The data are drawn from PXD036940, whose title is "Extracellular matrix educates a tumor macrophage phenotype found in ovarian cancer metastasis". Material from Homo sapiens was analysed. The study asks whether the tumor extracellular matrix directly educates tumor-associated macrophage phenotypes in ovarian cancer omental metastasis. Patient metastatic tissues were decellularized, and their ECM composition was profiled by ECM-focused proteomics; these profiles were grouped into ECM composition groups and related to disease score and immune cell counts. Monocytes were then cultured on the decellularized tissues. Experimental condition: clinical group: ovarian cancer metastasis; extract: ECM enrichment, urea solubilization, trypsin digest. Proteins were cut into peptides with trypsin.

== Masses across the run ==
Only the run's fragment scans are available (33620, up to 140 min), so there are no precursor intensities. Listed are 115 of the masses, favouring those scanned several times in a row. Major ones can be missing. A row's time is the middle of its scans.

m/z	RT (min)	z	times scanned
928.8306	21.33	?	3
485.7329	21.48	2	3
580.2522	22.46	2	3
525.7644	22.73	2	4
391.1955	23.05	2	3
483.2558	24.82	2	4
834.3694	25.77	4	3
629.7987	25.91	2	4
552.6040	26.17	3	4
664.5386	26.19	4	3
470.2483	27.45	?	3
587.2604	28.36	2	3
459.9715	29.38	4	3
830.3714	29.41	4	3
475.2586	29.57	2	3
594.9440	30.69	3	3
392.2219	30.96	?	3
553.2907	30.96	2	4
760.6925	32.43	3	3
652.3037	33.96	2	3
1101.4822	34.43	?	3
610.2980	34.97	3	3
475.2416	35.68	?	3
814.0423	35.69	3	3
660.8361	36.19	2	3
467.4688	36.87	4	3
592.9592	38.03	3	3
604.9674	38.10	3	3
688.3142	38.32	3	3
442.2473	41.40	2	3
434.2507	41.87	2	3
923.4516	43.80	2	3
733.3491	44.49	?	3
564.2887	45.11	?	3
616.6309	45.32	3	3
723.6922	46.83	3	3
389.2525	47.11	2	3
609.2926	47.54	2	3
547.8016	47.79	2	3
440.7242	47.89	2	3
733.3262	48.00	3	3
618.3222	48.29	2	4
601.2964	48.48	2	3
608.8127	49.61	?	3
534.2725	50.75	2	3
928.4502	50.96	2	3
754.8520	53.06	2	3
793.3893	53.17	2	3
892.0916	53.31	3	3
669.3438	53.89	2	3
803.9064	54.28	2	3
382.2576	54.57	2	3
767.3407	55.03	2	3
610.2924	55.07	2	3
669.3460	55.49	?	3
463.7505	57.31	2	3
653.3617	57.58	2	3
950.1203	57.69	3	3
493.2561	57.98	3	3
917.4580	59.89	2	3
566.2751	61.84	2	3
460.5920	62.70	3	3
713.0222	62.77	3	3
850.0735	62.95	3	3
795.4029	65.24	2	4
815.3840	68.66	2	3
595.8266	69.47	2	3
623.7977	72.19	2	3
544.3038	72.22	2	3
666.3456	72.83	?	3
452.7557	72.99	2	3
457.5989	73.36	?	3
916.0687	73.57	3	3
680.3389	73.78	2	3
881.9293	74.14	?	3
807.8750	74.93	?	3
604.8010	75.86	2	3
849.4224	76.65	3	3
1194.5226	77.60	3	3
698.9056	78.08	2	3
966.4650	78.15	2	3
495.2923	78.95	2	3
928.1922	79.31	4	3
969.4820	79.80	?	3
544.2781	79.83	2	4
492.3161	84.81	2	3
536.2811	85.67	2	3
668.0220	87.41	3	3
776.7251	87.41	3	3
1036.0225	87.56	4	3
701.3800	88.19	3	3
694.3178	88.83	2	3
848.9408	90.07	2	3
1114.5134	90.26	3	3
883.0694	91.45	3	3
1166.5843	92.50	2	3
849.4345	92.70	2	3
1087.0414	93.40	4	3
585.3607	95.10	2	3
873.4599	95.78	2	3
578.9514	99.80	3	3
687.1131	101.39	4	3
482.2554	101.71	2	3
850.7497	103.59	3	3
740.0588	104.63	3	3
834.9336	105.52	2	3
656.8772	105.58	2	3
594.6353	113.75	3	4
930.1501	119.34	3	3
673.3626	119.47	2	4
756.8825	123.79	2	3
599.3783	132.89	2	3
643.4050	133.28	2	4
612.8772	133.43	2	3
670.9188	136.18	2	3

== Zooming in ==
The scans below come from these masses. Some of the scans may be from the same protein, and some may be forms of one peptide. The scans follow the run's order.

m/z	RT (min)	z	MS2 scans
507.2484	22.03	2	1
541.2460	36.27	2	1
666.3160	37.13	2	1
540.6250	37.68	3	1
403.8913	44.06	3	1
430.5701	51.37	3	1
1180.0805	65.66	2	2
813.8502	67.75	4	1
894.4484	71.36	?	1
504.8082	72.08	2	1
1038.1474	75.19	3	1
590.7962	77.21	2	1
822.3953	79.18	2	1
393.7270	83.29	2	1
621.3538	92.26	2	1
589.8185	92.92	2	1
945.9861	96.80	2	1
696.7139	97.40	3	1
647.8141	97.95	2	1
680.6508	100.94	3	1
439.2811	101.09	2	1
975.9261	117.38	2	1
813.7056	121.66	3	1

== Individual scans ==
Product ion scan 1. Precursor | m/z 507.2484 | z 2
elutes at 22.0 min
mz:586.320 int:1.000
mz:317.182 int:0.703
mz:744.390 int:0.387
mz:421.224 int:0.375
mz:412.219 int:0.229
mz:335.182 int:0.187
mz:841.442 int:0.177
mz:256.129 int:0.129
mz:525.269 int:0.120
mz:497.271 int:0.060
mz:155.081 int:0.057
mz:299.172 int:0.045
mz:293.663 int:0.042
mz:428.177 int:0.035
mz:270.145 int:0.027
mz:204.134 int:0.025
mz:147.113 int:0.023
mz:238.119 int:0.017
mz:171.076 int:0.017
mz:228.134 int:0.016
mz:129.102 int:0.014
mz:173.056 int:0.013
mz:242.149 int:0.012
Top candidate: GDPGTP(+15.99)GVP(+15.99)GK [0.70]
Peaks accounted for: y6 = 586.320, y3 = 317.182, y8 = 744.390, y9^2+ = 421.224, y9-18^2+ = 412.219, y7-18^2+ = 335.182, y9 = 841.442, internal PGT = 256.129, internal PGTP(+15.99)GV = 525.269, internal PG = 155.081, y3-18 = 299.172, y6^2+ = 293.663, b5 = 428.177, internal P(+15.99)GV = 270.145, y2 = 204.134, y1 = 147.113, internal PGT-18 = 238.119, internal P(+15.99)G = 171.076, y1-18 = 129.102, b2 = 173.056

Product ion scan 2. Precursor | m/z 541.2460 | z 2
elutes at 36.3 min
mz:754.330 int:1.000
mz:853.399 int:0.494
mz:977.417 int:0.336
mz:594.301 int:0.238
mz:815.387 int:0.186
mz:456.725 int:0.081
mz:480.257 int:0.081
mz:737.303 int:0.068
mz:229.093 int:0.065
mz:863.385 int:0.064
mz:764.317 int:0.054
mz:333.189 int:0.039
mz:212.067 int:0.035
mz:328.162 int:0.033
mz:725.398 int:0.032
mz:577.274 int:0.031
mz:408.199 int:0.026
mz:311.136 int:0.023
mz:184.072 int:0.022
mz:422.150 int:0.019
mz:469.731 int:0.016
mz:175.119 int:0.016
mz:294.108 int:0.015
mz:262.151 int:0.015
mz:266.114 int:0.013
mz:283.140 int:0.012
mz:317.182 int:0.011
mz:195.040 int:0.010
Top candidate: NNVC(+57.02)NFASR [0.99]
Peaks accounted for: y6 = 754.330, y7 = 853.399, y5 = 594.301, y4 = 480.257, y6-17 = 737.303, b2 = 229.093, y3 = 333.189, b2-17 = 212.067, b3 = 328.162, y5-17 = 577.274, b3-17 = 311.136, internal C(+57.02)NF = 422.150, y1 = 175.119, y2 = 262.151

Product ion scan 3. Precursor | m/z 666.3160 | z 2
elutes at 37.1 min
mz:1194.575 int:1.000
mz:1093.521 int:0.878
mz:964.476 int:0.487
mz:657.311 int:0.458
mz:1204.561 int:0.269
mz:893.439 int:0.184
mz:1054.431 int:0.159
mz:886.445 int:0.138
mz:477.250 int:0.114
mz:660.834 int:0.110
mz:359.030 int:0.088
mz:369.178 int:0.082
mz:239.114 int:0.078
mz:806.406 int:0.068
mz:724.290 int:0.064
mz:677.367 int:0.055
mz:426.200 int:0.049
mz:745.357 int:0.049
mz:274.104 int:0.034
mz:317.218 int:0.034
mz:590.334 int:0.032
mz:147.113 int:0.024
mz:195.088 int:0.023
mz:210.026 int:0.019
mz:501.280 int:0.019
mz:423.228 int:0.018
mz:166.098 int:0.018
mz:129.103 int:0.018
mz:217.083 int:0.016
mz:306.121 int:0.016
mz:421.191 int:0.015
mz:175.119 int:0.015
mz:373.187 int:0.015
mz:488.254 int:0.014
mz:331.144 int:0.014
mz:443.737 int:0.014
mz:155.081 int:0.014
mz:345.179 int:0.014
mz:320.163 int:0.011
Top candidate: HTEASESLC(+57.02)GLK [0.99]
Peaks accounted for: y11 = 1194.575, y10 = 1093.521, y9 = 964.476, precursor-18^2+ = 657.311, y8 = 893.439, b10-18 = 1054.431, y4 = 477.250, b2 = 239.114, y7 = 806.406, b7-18 = 724.290, y6 = 677.367, y3 = 317.218, y5 = 590.334, y1 = 147.113, y1-18 = 129.103, internal SE = 217.083, internal LC(+57.02)G = 331.144

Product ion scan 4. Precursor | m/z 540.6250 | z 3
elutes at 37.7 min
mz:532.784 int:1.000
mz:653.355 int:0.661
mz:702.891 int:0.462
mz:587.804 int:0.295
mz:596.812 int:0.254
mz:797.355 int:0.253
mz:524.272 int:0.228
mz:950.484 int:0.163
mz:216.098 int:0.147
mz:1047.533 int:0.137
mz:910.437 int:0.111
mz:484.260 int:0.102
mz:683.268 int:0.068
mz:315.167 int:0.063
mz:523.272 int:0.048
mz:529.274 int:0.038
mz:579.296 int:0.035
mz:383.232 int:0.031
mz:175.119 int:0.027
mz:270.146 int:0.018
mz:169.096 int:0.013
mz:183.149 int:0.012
Top candidate: TNVLQPPANRPQER [0.99]
Peaks accounted for: y9^2+ = 532.784, y12^2+ = 702.891, y10-18^2+ = 587.804, y10^2+ = 596.812, y9-17^2+ = 524.272, y8-17 = 950.484, b2 = 216.098, y9-17 = 1047.533, y8^2+ = 484.260, b3 = 315.167, y4 = 529.274, y1 = 175.119, internal PA = 169.096

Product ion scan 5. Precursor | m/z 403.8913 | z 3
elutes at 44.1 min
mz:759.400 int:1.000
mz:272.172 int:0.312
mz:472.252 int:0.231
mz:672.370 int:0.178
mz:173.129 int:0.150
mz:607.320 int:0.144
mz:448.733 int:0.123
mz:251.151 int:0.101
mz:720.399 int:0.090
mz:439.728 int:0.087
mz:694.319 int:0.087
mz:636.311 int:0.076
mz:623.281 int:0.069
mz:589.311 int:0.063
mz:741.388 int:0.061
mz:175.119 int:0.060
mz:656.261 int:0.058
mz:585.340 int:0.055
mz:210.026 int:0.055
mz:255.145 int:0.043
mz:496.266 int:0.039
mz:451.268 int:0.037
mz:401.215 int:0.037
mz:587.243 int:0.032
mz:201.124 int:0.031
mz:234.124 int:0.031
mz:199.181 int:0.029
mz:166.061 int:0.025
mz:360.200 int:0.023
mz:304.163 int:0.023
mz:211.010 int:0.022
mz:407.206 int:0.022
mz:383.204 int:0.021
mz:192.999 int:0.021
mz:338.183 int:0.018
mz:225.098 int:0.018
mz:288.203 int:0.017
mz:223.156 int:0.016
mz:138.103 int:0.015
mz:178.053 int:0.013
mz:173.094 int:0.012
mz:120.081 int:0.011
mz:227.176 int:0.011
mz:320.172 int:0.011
Top candidate: SIIHSSLAEPR [0.99]
Peaks accounted for: y7 = 759.400, y2 = 272.172, y4 = 472.252, y6 = 672.370, a2 = 173.129, b6-18 = 607.320, y8^2+ = 448.733, internal IH = 251.151, b7-18 = 720.399, y8-18^2+ = 439.728, y7-18 = 741.388, y1 = 175.119, y5 = 585.340, y2-17 = 255.145, y9-18^2+ = 496.266, b4 = 451.268, y3 = 401.215, b2 = 201.124, internal II-28 = 199.181, b6-18^2+ = 304.163, y3-18 = 383.204, internal IHS = 338.183, internal HS = 225.098, internal IH-28 = 223.156, internal II = 227.176, internal IHS-18 = 320.172

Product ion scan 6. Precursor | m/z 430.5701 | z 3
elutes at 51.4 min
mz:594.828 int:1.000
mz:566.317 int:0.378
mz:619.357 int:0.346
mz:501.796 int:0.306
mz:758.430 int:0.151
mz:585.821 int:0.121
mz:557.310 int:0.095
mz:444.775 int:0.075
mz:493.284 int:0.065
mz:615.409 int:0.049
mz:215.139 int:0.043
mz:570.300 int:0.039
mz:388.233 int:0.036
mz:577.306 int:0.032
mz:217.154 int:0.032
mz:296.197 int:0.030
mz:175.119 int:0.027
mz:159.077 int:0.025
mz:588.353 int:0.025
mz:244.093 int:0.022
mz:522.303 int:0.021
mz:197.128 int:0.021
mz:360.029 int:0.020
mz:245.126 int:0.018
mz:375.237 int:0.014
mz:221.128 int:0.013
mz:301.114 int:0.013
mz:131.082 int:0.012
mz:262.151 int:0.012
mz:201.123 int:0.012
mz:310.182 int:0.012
Top candidate: TGENIRPFISR [0.99]
Peaks accounted for: y10^2+ = 594.828, y9^2+ = 566.317, y5 = 619.357, y8^2+ = 501.796, y6-17 = 758.430, y10-18^2+ = 585.821, y9-18^2+ = 557.310, y7^2+ = 444.775, y8-17^2+ = 493.284, y6^2+ = 388.233, y1 = 175.119, b2 = 159.077, internal EN = 244.093, y4 = 522.303, y2-17 = 245.126, y3 = 375.237, internal GEN = 301.114, a2 = 131.082, y2 = 262.151, internal IS = 201.123, y5^2+ = 310.182

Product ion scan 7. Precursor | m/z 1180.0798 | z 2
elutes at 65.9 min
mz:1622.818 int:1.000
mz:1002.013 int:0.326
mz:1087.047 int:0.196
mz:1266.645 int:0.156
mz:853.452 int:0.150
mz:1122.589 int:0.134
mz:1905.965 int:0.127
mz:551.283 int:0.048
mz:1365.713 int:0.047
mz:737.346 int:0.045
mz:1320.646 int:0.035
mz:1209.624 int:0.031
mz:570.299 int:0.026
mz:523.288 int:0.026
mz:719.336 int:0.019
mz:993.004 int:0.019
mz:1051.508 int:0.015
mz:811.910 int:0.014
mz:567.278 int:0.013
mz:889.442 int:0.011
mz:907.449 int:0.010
Top candidate: GEP(+15.99)GPP(+15.99)GLP(+15.99)GSVGSP(+15.99)GVP(+15.99)GIGPP(+15.99)GAR [0.35]
Peaks accounted for: y18 = 1622.818, y22^2+ = 1002.013, y24^2+ = 1087.047, y14 = 1266.645, y9 = 853.452, y12 = 1122.589, y21 = 1905.965, internal P(+15.99)GPP(+15.99)GL = 551.283, y15 = 1365.713, b8 = 737.346, y13 = 1209.624, y6 = 570.299, b8-18 = 719.336, y22-18^2+ = 993.004, y18^2+ = 811.910

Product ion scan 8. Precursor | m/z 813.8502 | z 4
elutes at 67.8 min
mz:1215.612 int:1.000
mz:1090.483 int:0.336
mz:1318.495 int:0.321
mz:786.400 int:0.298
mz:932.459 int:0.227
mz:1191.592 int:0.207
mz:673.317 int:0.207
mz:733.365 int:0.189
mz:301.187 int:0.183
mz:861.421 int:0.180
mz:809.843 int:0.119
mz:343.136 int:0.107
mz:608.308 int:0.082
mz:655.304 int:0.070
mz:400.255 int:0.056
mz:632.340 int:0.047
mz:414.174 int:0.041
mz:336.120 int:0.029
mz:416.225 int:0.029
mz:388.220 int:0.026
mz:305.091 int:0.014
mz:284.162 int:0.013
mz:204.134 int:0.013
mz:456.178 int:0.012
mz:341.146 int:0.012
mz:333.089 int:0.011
Top candidate: KDN(+0.98)NSIIC(+57.02)SGLGDC(+57.02)VC(+57.02)GQC(+57.02)LC(+57.02)HTSDVPGK [0.45] / KDNN(+0.98)SIIC(+57.02)SGLGDC(+57.02)VC(+57.02)GQC(+57.02)LC(+57.02)HTSDVPGK [0.40]
Peaks accounted for (best match): b10 = 1090.483, b7 = 786.400, b6 = 673.317, y3 = 301.187, y14^2+ = 809.843, b6-18 = 655.304, y4 = 400.255, internal C(+57.02)SG = 305.091, y3-17 = 284.162, y2 = 204.134, b4-17 = 456.178, b3-18 = 341.146, internal GDC(+57.02) = 333.089

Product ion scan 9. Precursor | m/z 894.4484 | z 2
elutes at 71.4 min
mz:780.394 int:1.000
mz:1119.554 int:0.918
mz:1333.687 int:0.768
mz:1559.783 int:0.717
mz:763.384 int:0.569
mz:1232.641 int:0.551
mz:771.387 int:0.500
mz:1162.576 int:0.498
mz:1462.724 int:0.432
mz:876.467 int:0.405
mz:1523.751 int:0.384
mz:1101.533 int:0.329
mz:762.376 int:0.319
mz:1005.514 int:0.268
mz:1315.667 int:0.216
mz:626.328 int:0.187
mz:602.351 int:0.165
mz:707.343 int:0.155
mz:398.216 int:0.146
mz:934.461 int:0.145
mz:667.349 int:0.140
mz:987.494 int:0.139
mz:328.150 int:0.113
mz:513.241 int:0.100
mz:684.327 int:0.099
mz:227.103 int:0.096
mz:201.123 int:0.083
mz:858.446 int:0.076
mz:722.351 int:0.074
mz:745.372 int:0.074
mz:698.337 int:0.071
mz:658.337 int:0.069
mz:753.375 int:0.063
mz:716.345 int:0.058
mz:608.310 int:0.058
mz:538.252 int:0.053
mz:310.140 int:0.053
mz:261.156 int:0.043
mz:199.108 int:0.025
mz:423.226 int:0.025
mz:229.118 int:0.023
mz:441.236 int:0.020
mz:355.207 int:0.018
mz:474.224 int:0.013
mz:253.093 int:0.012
Top candidate: DLPETLNELHLDHNK [0.99]
Peaks accounted for: y13^2+ = 780.394, y9 = 1119.554, y11 = 1333.687, y13 = 1559.783, y6 = 763.384, y10 = 1232.641, y13-18^2+ = 771.387, b10 = 1162.576, y12 = 1462.724, y7 = 876.467, y8 = 1005.514, y11-18 = 1315.667, y5 = 626.328, y3 = 398.216, y11^2+ = 667.349, y8-18 = 987.494, internal PET = 328.150, y4 = 513.241, internal PE = 227.103, a2 = 201.123, y6-18 = 745.372, y11-18^2+ = 658.337, y5-18 = 608.310, b5-18 = 538.252, internal PET-18 = 310.140, y2 = 261.156, internal PE-28 = 199.108, b2 = 229.118, internal LPET = 441.236, internal DH = 253.093

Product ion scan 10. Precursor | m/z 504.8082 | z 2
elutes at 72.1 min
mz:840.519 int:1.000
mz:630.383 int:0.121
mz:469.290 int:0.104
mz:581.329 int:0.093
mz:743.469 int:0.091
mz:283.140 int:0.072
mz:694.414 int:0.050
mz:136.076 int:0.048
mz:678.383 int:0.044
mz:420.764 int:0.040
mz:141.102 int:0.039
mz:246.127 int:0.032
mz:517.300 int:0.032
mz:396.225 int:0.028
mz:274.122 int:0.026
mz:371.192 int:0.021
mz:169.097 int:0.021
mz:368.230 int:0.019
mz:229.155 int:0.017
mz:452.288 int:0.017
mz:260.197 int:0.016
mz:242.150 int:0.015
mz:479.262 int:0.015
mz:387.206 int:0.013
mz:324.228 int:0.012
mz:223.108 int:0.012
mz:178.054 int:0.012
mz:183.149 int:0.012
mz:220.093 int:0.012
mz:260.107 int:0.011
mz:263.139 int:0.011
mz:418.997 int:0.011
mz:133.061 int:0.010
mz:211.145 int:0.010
Top candidate: APPLLQELK [0.99]
Peaks accounted for: y7 = 840.519, y5 = 630.383, y8^2+ = 469.290, internal PLLQE = 581.329, y6 = 743.469, internal PLLQEL = 694.414, internal PPLLQE = 678.383, y7^2+ = 420.764, a2 = 141.102, y4 = 517.300, internal LQE = 371.192, b2 = 169.097, internal PLLQ = 452.288, y2 = 260.197, internal LQ = 242.150, internal PLL = 324.228, internal PL-28 = 183.149, internal PL = 211.145

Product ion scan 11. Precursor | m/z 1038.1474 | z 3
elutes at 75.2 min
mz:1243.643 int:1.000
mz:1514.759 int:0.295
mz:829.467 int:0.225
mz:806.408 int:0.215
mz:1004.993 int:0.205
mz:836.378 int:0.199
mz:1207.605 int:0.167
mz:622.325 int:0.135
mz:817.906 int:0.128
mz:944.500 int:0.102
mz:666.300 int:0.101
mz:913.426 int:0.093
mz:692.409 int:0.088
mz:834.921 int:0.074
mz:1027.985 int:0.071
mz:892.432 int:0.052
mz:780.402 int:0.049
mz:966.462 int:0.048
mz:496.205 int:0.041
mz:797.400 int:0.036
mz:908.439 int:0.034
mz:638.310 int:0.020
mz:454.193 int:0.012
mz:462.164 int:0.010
Top candidate: GFP(+15.99)GP(+15.99)P(+15.99)GPDGLP(+15.99)GSM(+15.99)GPP(+15.99)GTP(+15.99)SVDHGFLVTR [0.15] / GFP(+15.99)GPP(+15.99)GP(+15.99)DGLP(+15.99)GSM(+15.99)GPP(+15.99)GTP(+15.99)SVDHGFLVTR [0.15]
Peaks accounted for (best match): y11 = 1243.643, y14 = 1514.759, y7 = 829.467, y15^2+ = 806.408, y11^2+ = 622.325, y8 = 944.500, y6 = 692.409, y16^2+ = 834.921, y20-18^2+ = 1027.985, internal P(+15.99)P(+15.99)GPD = 496.205, y15-18^2+ = 797.400, y17^2+ = 908.439, internal P(+15.99)GP(+15.99)P(+15.99)G = 454.193, internal P(+15.99)GSM(+15.99)G = 462.164

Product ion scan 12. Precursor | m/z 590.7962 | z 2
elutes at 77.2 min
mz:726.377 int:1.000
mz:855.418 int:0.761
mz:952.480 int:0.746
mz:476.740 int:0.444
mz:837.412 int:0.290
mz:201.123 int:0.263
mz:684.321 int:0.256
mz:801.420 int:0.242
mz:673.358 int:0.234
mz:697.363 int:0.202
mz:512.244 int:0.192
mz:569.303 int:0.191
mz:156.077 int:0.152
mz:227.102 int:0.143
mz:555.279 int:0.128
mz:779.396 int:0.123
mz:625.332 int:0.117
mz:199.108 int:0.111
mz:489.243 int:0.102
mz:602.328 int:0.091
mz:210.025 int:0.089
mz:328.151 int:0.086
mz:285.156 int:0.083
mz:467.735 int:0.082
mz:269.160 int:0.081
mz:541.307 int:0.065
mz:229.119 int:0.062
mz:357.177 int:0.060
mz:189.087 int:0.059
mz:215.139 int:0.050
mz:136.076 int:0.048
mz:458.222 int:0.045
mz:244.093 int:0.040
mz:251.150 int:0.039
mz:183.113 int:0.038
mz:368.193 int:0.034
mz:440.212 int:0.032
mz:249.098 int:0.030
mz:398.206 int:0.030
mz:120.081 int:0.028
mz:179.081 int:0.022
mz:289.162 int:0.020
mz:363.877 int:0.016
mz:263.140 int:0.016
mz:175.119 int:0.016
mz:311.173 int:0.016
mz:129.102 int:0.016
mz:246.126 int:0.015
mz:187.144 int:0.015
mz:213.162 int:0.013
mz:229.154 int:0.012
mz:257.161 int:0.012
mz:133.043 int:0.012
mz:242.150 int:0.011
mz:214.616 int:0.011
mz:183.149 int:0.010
Against scan 9, the neutral mass is about 607.30 Da lighter. Recurring here: that scan's b2. Moved by the same mass: scan 9's y6 to 156.077 (y1 here), y7 to 269.160 (y2 here), y8 to 398.206 (y3 here), y9 to 512.244 (y4 here), y10 to 625.332 (y5 here).
Top candidate: DLPETLNELH [0.99]
Peaks accounted for: y6 = 726.377, y7 = 855.418, y8 = 952.480, y8^2+ = 476.740, y7-18 = 837.412, a2 = 201.123, internal PETLNE = 684.321, y4 = 512.244, y1 = 156.077, internal PE = 227.102, internal PETLN = 555.279, y5 = 625.332, internal PE-28 = 199.108, internal PET = 328.151, y8-18^2+ = 467.735, y2 = 269.160, b2 = 229.119, internal LNE = 357.177, internal TL = 215.139, internal ETLN = 458.222, internal NE = 244.093, y2-18 = 251.150, y3 = 398.206, internal TL-28 = 187.144

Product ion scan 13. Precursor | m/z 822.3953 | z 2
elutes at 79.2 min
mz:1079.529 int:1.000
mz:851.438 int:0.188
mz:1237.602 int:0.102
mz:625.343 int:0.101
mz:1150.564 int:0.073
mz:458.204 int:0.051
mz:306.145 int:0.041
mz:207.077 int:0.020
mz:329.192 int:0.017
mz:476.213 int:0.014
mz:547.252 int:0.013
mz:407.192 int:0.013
Top candidate: (+43.01)-YVTSAPMPEPQAPGR [0.85]
Peaks accounted for: y10 = 1079.529, y8 = 851.438, y12 = 1237.602, y6 = 625.343, y11 = 1150.564, b2 = 306.145, b1 = 207.077, y3 = 329.192, b4-18 = 476.213, b5-18 = 547.252, b3 = 407.192

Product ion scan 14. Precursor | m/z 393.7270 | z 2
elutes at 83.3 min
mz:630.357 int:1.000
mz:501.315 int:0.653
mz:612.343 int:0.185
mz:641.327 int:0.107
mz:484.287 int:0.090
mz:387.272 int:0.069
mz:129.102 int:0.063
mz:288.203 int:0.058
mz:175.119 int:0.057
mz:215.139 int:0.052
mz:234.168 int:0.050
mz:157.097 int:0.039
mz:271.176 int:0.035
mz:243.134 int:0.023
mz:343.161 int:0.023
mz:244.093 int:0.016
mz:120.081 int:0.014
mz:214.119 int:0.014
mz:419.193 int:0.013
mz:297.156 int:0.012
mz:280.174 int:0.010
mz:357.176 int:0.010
Top candidate: (+43.01)-LGGDLLR [0.90]
Peaks accounted for: y6 = 630.357, a1 = 129.102, y2 = 288.203, y1 = 175.119, b1 = 157.097, y2-17 = 271.176, internal GGDL = 343.161, b2 = 214.119

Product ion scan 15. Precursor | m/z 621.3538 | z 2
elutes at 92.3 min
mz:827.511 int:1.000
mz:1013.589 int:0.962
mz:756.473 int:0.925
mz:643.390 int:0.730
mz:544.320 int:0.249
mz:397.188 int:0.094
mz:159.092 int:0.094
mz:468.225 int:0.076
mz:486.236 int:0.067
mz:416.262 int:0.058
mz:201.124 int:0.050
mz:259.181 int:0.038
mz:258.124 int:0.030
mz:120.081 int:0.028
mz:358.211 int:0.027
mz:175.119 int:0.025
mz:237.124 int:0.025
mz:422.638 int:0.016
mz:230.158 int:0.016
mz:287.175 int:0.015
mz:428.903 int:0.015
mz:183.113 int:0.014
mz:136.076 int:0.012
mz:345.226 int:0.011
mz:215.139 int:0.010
Top candidate: EVWALVQAGIR [0.99]
Peaks accounted for: y8 = 827.511, y9 = 1013.589, y7 = 756.473, y6 = 643.390, y5 = 544.320, b3-18 = 397.188, imm W = 159.092, b4-18 = 468.225, b4 = 486.236, y4 = 416.262, a2 = 201.124, internal WA = 258.124, y1 = 175.119, y3 = 345.226

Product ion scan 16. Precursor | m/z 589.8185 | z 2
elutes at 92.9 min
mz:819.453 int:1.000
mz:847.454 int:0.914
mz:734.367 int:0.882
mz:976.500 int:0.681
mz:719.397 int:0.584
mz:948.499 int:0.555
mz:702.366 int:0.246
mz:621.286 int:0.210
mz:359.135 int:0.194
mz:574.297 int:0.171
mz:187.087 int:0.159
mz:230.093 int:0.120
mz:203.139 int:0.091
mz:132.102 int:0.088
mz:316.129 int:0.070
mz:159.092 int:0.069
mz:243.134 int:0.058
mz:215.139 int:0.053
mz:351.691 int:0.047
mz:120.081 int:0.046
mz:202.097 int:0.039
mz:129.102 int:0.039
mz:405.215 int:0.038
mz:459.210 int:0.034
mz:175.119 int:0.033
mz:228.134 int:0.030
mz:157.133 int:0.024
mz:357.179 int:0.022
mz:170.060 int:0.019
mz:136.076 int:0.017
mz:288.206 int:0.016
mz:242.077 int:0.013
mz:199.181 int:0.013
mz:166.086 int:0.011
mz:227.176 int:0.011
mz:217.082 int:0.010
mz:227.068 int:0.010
Top candidate: KFESEILEAI [0.99]
Peaks accounted for: b7 = 847.454, b6 = 734.367, b8 = 976.500, a8 = 948.499, b5 = 621.286, y2 = 203.139, y1 = 132.102, internal EI = 243.134, internal EI-28 = 215.139, imm F = 120.081, b3 = 405.215, internal ESEI = 459.210, internal IL-28 = 199.181, internal IL = 227.176, internal ES = 217.082

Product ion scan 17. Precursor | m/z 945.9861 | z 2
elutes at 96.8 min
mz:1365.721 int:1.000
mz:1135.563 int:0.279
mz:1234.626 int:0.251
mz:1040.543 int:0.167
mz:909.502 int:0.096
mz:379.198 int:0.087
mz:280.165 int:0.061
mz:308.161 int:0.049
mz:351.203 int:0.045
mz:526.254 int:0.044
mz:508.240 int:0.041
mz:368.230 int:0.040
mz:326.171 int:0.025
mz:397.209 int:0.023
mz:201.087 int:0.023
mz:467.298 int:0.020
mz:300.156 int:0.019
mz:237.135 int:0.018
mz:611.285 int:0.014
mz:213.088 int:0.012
Top candidate: EPVAEPDIMATNGVVHVI [0.90]
Peaks accounted for: y13 = 1365.721, b4-18 = 379.198, b3-18 = 308.161, b5 = 526.254, b5-18 = 508.240, y3 = 368.230, b3 = 326.171, b4 = 397.209, internal AE = 201.087, y4 = 467.298, internal VAE = 300.156, internal VH = 237.135, internal PD = 213.088

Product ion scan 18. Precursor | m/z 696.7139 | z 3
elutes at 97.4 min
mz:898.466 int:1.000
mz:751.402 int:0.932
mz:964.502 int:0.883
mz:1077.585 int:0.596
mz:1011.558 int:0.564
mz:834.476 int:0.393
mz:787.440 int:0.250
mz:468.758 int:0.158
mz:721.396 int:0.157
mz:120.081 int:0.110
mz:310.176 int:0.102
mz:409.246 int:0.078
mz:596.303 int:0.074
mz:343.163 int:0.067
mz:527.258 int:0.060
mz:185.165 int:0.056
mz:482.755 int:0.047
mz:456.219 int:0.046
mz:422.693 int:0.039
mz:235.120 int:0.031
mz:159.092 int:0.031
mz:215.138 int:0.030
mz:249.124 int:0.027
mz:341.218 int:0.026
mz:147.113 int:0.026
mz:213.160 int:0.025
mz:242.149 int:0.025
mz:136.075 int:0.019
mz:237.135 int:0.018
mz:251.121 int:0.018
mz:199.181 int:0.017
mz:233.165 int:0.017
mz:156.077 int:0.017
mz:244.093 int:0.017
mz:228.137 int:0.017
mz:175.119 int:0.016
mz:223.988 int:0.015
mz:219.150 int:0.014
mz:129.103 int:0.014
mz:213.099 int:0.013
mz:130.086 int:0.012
Top candidate: VLQPHQNFLLFGADVVYK [0.99]
Peaks accounted for: y8 = 898.466, y7 = 751.402, b8 = 964.502, b9 = 1077.585, y9 = 1011.558, imm F = 120.081, y2 = 310.176, y3 = 409.246, internal GADV = 343.163, a2 = 185.165, b8^2+ = 482.755, internal PH = 235.120, b3 = 341.218, y1 = 147.113, b2 = 213.160, internal LQ = 242.149, imm Y = 136.075, internal GAD = 244.093, y1-18 = 129.103, y1-17 = 130.086

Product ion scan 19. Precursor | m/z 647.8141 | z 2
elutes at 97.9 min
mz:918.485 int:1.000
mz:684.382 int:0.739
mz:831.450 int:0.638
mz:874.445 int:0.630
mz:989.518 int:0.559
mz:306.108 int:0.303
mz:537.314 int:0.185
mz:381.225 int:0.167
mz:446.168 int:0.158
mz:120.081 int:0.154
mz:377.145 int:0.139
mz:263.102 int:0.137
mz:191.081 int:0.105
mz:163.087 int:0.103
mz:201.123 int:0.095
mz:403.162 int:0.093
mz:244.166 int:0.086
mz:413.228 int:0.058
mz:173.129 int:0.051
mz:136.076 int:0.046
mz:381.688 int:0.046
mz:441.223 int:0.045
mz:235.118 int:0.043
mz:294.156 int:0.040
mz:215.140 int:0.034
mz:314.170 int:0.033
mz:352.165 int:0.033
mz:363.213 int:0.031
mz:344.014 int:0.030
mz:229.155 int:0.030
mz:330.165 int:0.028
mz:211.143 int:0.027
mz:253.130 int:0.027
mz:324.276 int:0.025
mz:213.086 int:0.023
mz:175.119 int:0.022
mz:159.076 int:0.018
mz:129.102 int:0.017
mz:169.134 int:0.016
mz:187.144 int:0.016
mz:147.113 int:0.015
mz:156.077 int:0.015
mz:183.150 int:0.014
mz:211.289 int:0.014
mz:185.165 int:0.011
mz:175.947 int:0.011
Top candidate: (+43.01)-FDASFFGVHPK [0.90]
Peaks accounted for: y8 = 918.485, y6 = 684.382, y7 = 831.450, y9 = 989.518, b2 = 306.108, y5 = 537.314, y3 = 381.225, b4-18 = 446.168, imm F = 120.081, b3 = 377.145, b1 = 191.081, a1 = 163.087, y2 = 244.166, internal FGVH = 441.223, internal HP = 235.118, internal GVH = 294.156, internal FFG = 352.165, y3-18 = 363.213, internal AS = 159.076, y1-18 = 129.102, y1 = 147.113

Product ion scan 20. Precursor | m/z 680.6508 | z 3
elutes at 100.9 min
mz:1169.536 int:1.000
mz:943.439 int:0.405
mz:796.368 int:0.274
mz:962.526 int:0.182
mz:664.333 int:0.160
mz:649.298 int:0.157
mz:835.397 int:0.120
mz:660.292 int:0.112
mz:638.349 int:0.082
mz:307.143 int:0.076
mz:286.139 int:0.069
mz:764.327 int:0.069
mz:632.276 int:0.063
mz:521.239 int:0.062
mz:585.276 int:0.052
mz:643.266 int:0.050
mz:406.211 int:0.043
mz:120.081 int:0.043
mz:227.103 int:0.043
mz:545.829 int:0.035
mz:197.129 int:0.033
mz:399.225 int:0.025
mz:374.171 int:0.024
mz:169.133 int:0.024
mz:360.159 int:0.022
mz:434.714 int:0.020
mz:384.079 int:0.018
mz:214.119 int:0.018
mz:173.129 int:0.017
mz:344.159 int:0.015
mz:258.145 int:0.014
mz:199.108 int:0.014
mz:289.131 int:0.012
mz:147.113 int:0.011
Top candidate: DGLLENQTPEFFQDVC(+57.02)K [0.99]
Peaks accounted for: y9 = 1169.536, y7 = 943.439, y6 = 796.368, y5 = 649.298, y2 = 307.143, b3 = 286.139, internal PEFFQD = 764.327, y5-17 = 632.276, y4 = 521.239, y9^2+ = 585.276, y3 = 406.211, imm F = 120.081, internal PE = 227.103, b4 = 399.225, internal PEF = 374.171, internal NQT = 344.159, a3 = 258.145, internal TP = 199.108, y2-18 = 289.131, y1 = 147.113

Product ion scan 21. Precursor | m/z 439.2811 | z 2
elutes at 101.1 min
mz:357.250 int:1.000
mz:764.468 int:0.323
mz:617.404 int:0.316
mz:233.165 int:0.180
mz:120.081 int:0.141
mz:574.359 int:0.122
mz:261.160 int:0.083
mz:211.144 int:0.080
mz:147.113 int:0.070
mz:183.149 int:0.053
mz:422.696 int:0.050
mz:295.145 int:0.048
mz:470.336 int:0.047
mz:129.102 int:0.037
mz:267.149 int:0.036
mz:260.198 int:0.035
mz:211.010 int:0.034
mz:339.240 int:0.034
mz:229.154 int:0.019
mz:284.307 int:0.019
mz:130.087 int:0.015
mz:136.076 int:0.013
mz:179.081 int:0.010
Top candidate: IFFLPLK [0.99]
Peaks accounted for: y3 = 357.250, y6 = 764.468, y5 = 617.404, a2 = 233.165, imm F = 120.081, b2 = 261.160, internal LP = 211.144, y1 = 147.113, internal LP-28 = 183.149, internal FF = 295.145, y4 = 470.336, y1-18 = 129.102, internal FF-28 = 267.149, y2 = 260.198, y3-18 = 339.240, y1-17 = 130.087

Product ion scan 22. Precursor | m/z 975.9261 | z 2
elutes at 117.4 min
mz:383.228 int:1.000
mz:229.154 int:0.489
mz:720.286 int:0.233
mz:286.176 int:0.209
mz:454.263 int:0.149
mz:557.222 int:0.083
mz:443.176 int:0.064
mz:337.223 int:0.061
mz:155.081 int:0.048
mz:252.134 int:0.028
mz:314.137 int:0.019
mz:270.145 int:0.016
Top candidate: NPTDEYLEGMMSEAPGPI [0.90]
Peaks accounted for: y4 = 383.228, y2 = 229.154, b6 = 720.286, y3 = 286.176, y5 = 454.263, b5 = 557.222, internal PTDE = 443.176, internal PG = 155.081, internal PGP = 252.134, internal PTD = 314.137

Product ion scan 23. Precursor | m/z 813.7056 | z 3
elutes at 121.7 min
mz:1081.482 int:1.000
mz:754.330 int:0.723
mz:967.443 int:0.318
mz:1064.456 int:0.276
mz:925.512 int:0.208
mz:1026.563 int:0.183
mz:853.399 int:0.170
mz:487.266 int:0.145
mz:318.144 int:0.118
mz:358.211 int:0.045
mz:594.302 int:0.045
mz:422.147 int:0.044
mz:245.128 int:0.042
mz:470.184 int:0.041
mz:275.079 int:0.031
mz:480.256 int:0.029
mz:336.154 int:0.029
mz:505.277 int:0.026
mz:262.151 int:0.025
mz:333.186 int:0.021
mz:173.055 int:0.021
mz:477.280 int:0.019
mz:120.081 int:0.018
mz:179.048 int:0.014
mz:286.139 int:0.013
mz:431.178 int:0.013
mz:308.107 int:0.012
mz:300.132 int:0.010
Relative to scan 2, this peptide measures about 1357.62 Da heavier. Shared peaks include scan 2's y2, y3, y4, y5, y6 and y7.
Top candidate: FSTMPFLFC(+57.02)NINNVC(+57.02)NFASR [0.90]
Peaks accounted for: y9 = 1081.482, y6 = 754.330, y8 = 967.443, y9-17 = 1064.456, y7 = 853.399, b3-18 = 318.144, internal PFL = 358.211, y5 = 594.302, internal FC(+57.02)N = 422.147, y2-17 = 245.128, internal C(+57.02)N = 275.079, y4 = 480.256, b3 = 336.154, internal PFLF = 505.277, y2 = 262.151, y3 = 333.186, imm F = 120.081, internal FC(+57.02) = 308.107

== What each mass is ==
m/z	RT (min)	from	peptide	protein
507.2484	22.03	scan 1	GDPGTP(+15.99)GVP(+15.99)GK (uncertain)	COL4A1, if the peptide is right
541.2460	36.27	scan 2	NNVC(+57.02)NFASR	COL4A1 (or a close relative)
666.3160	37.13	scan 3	HTEASESLC(+57.02)GLK	TIMP3
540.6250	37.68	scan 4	TNVLQPPANRPQER	TGFBI
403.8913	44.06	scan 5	SIIHSSLAEPR	FASN
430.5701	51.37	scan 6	TGENIRPFISR	COL4A1
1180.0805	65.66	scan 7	GEP(+15.99)GPP(+15.99)GLP(+15.99)GSVGSP(+15.99)GVP(+15.99)GIGPP(+15.99)GAR (only a guess)	COL4A1, if the peptide is right
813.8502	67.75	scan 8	KDN(+0.98)NSIIC(+57.02)SGLGDC(+57.02)VC(+57.02)GQC(+57.02)LC(+57.02)HTSDVPGK (site uncertain)	ITGB2
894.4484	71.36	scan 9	DLPETLNELHLDHNK	BGN
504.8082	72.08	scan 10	APPLLQELK	FASN
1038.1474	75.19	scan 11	GFP(+15.99)GP(+15.99)P(+15.99)GPDGLP(+15.99)GSM(+15.99)GPP(+15.99)GTP(+15.99)SVDHGFLVTR (only a guess)	COL4A1, if the peptide is right
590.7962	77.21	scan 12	DLPETLNELH	BGN
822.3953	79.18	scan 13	(+43.01)-YVTSAPMPEPQAPGR	IGHM (or a close relative)
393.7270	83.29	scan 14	(+43.01)-LGGDLLR	ITGB2
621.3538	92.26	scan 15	EVWALVQAGIR	FASN
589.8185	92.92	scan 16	KFESEILEAI	DHX9
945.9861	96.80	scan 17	EPVAEPDIMATNGVVHVI	TGFBI
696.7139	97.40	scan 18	VLQPHQNFLLFGADVVYK	BPI
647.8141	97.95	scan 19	(+43.01)-FDASFFGVHPK	FASN
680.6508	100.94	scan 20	DGLLENQTPEFFQDVC(+57.02)K	FASN
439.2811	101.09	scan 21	IFFLPLK	SERPINF1
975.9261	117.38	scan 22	NPTDEYLEGMMSEAPGPI	MYL9
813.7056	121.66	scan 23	FSTMPFLFC(+57.02)NINNVC(+57.02)NFASR	COL4A1

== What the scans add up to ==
- Scans 2, 6 and 23: 3 peptides of Collagen alpha-1(IV) chain (COL4A1, P02462). These scans cover residues 1497-1516 and 1537-1547 of its 1669 residues. 1 of the peptides could also come from a close relative. Scans 1, 7 and 11 may belong here too.
- Scans 4 and 17: 2 peptides of Transforming growth factor-beta-induced protein ig-h3 (TGFBI, Q15582). These scans cover residues 611-642 of its 683 residues.
- Scans 5, 10, 15, 19 and 20: 5 peptides of Fatty acid synthase (FASN, P49327). These scans cover residues 60-70, 691-699, 1809-1819, 1977-1993 and 2495-2505 of its 2511 residues.
- Scans 8 and 14: 2 peptides of Integrin beta-2 (ITGB2, P05107). These scans cover residues 149-155 and 499-527 of its 769 residues.
- Scans 9 and 12: 2 peptides of Biglycan (BGN, P21810). These scans cover residues 226-240 of its 368 residues.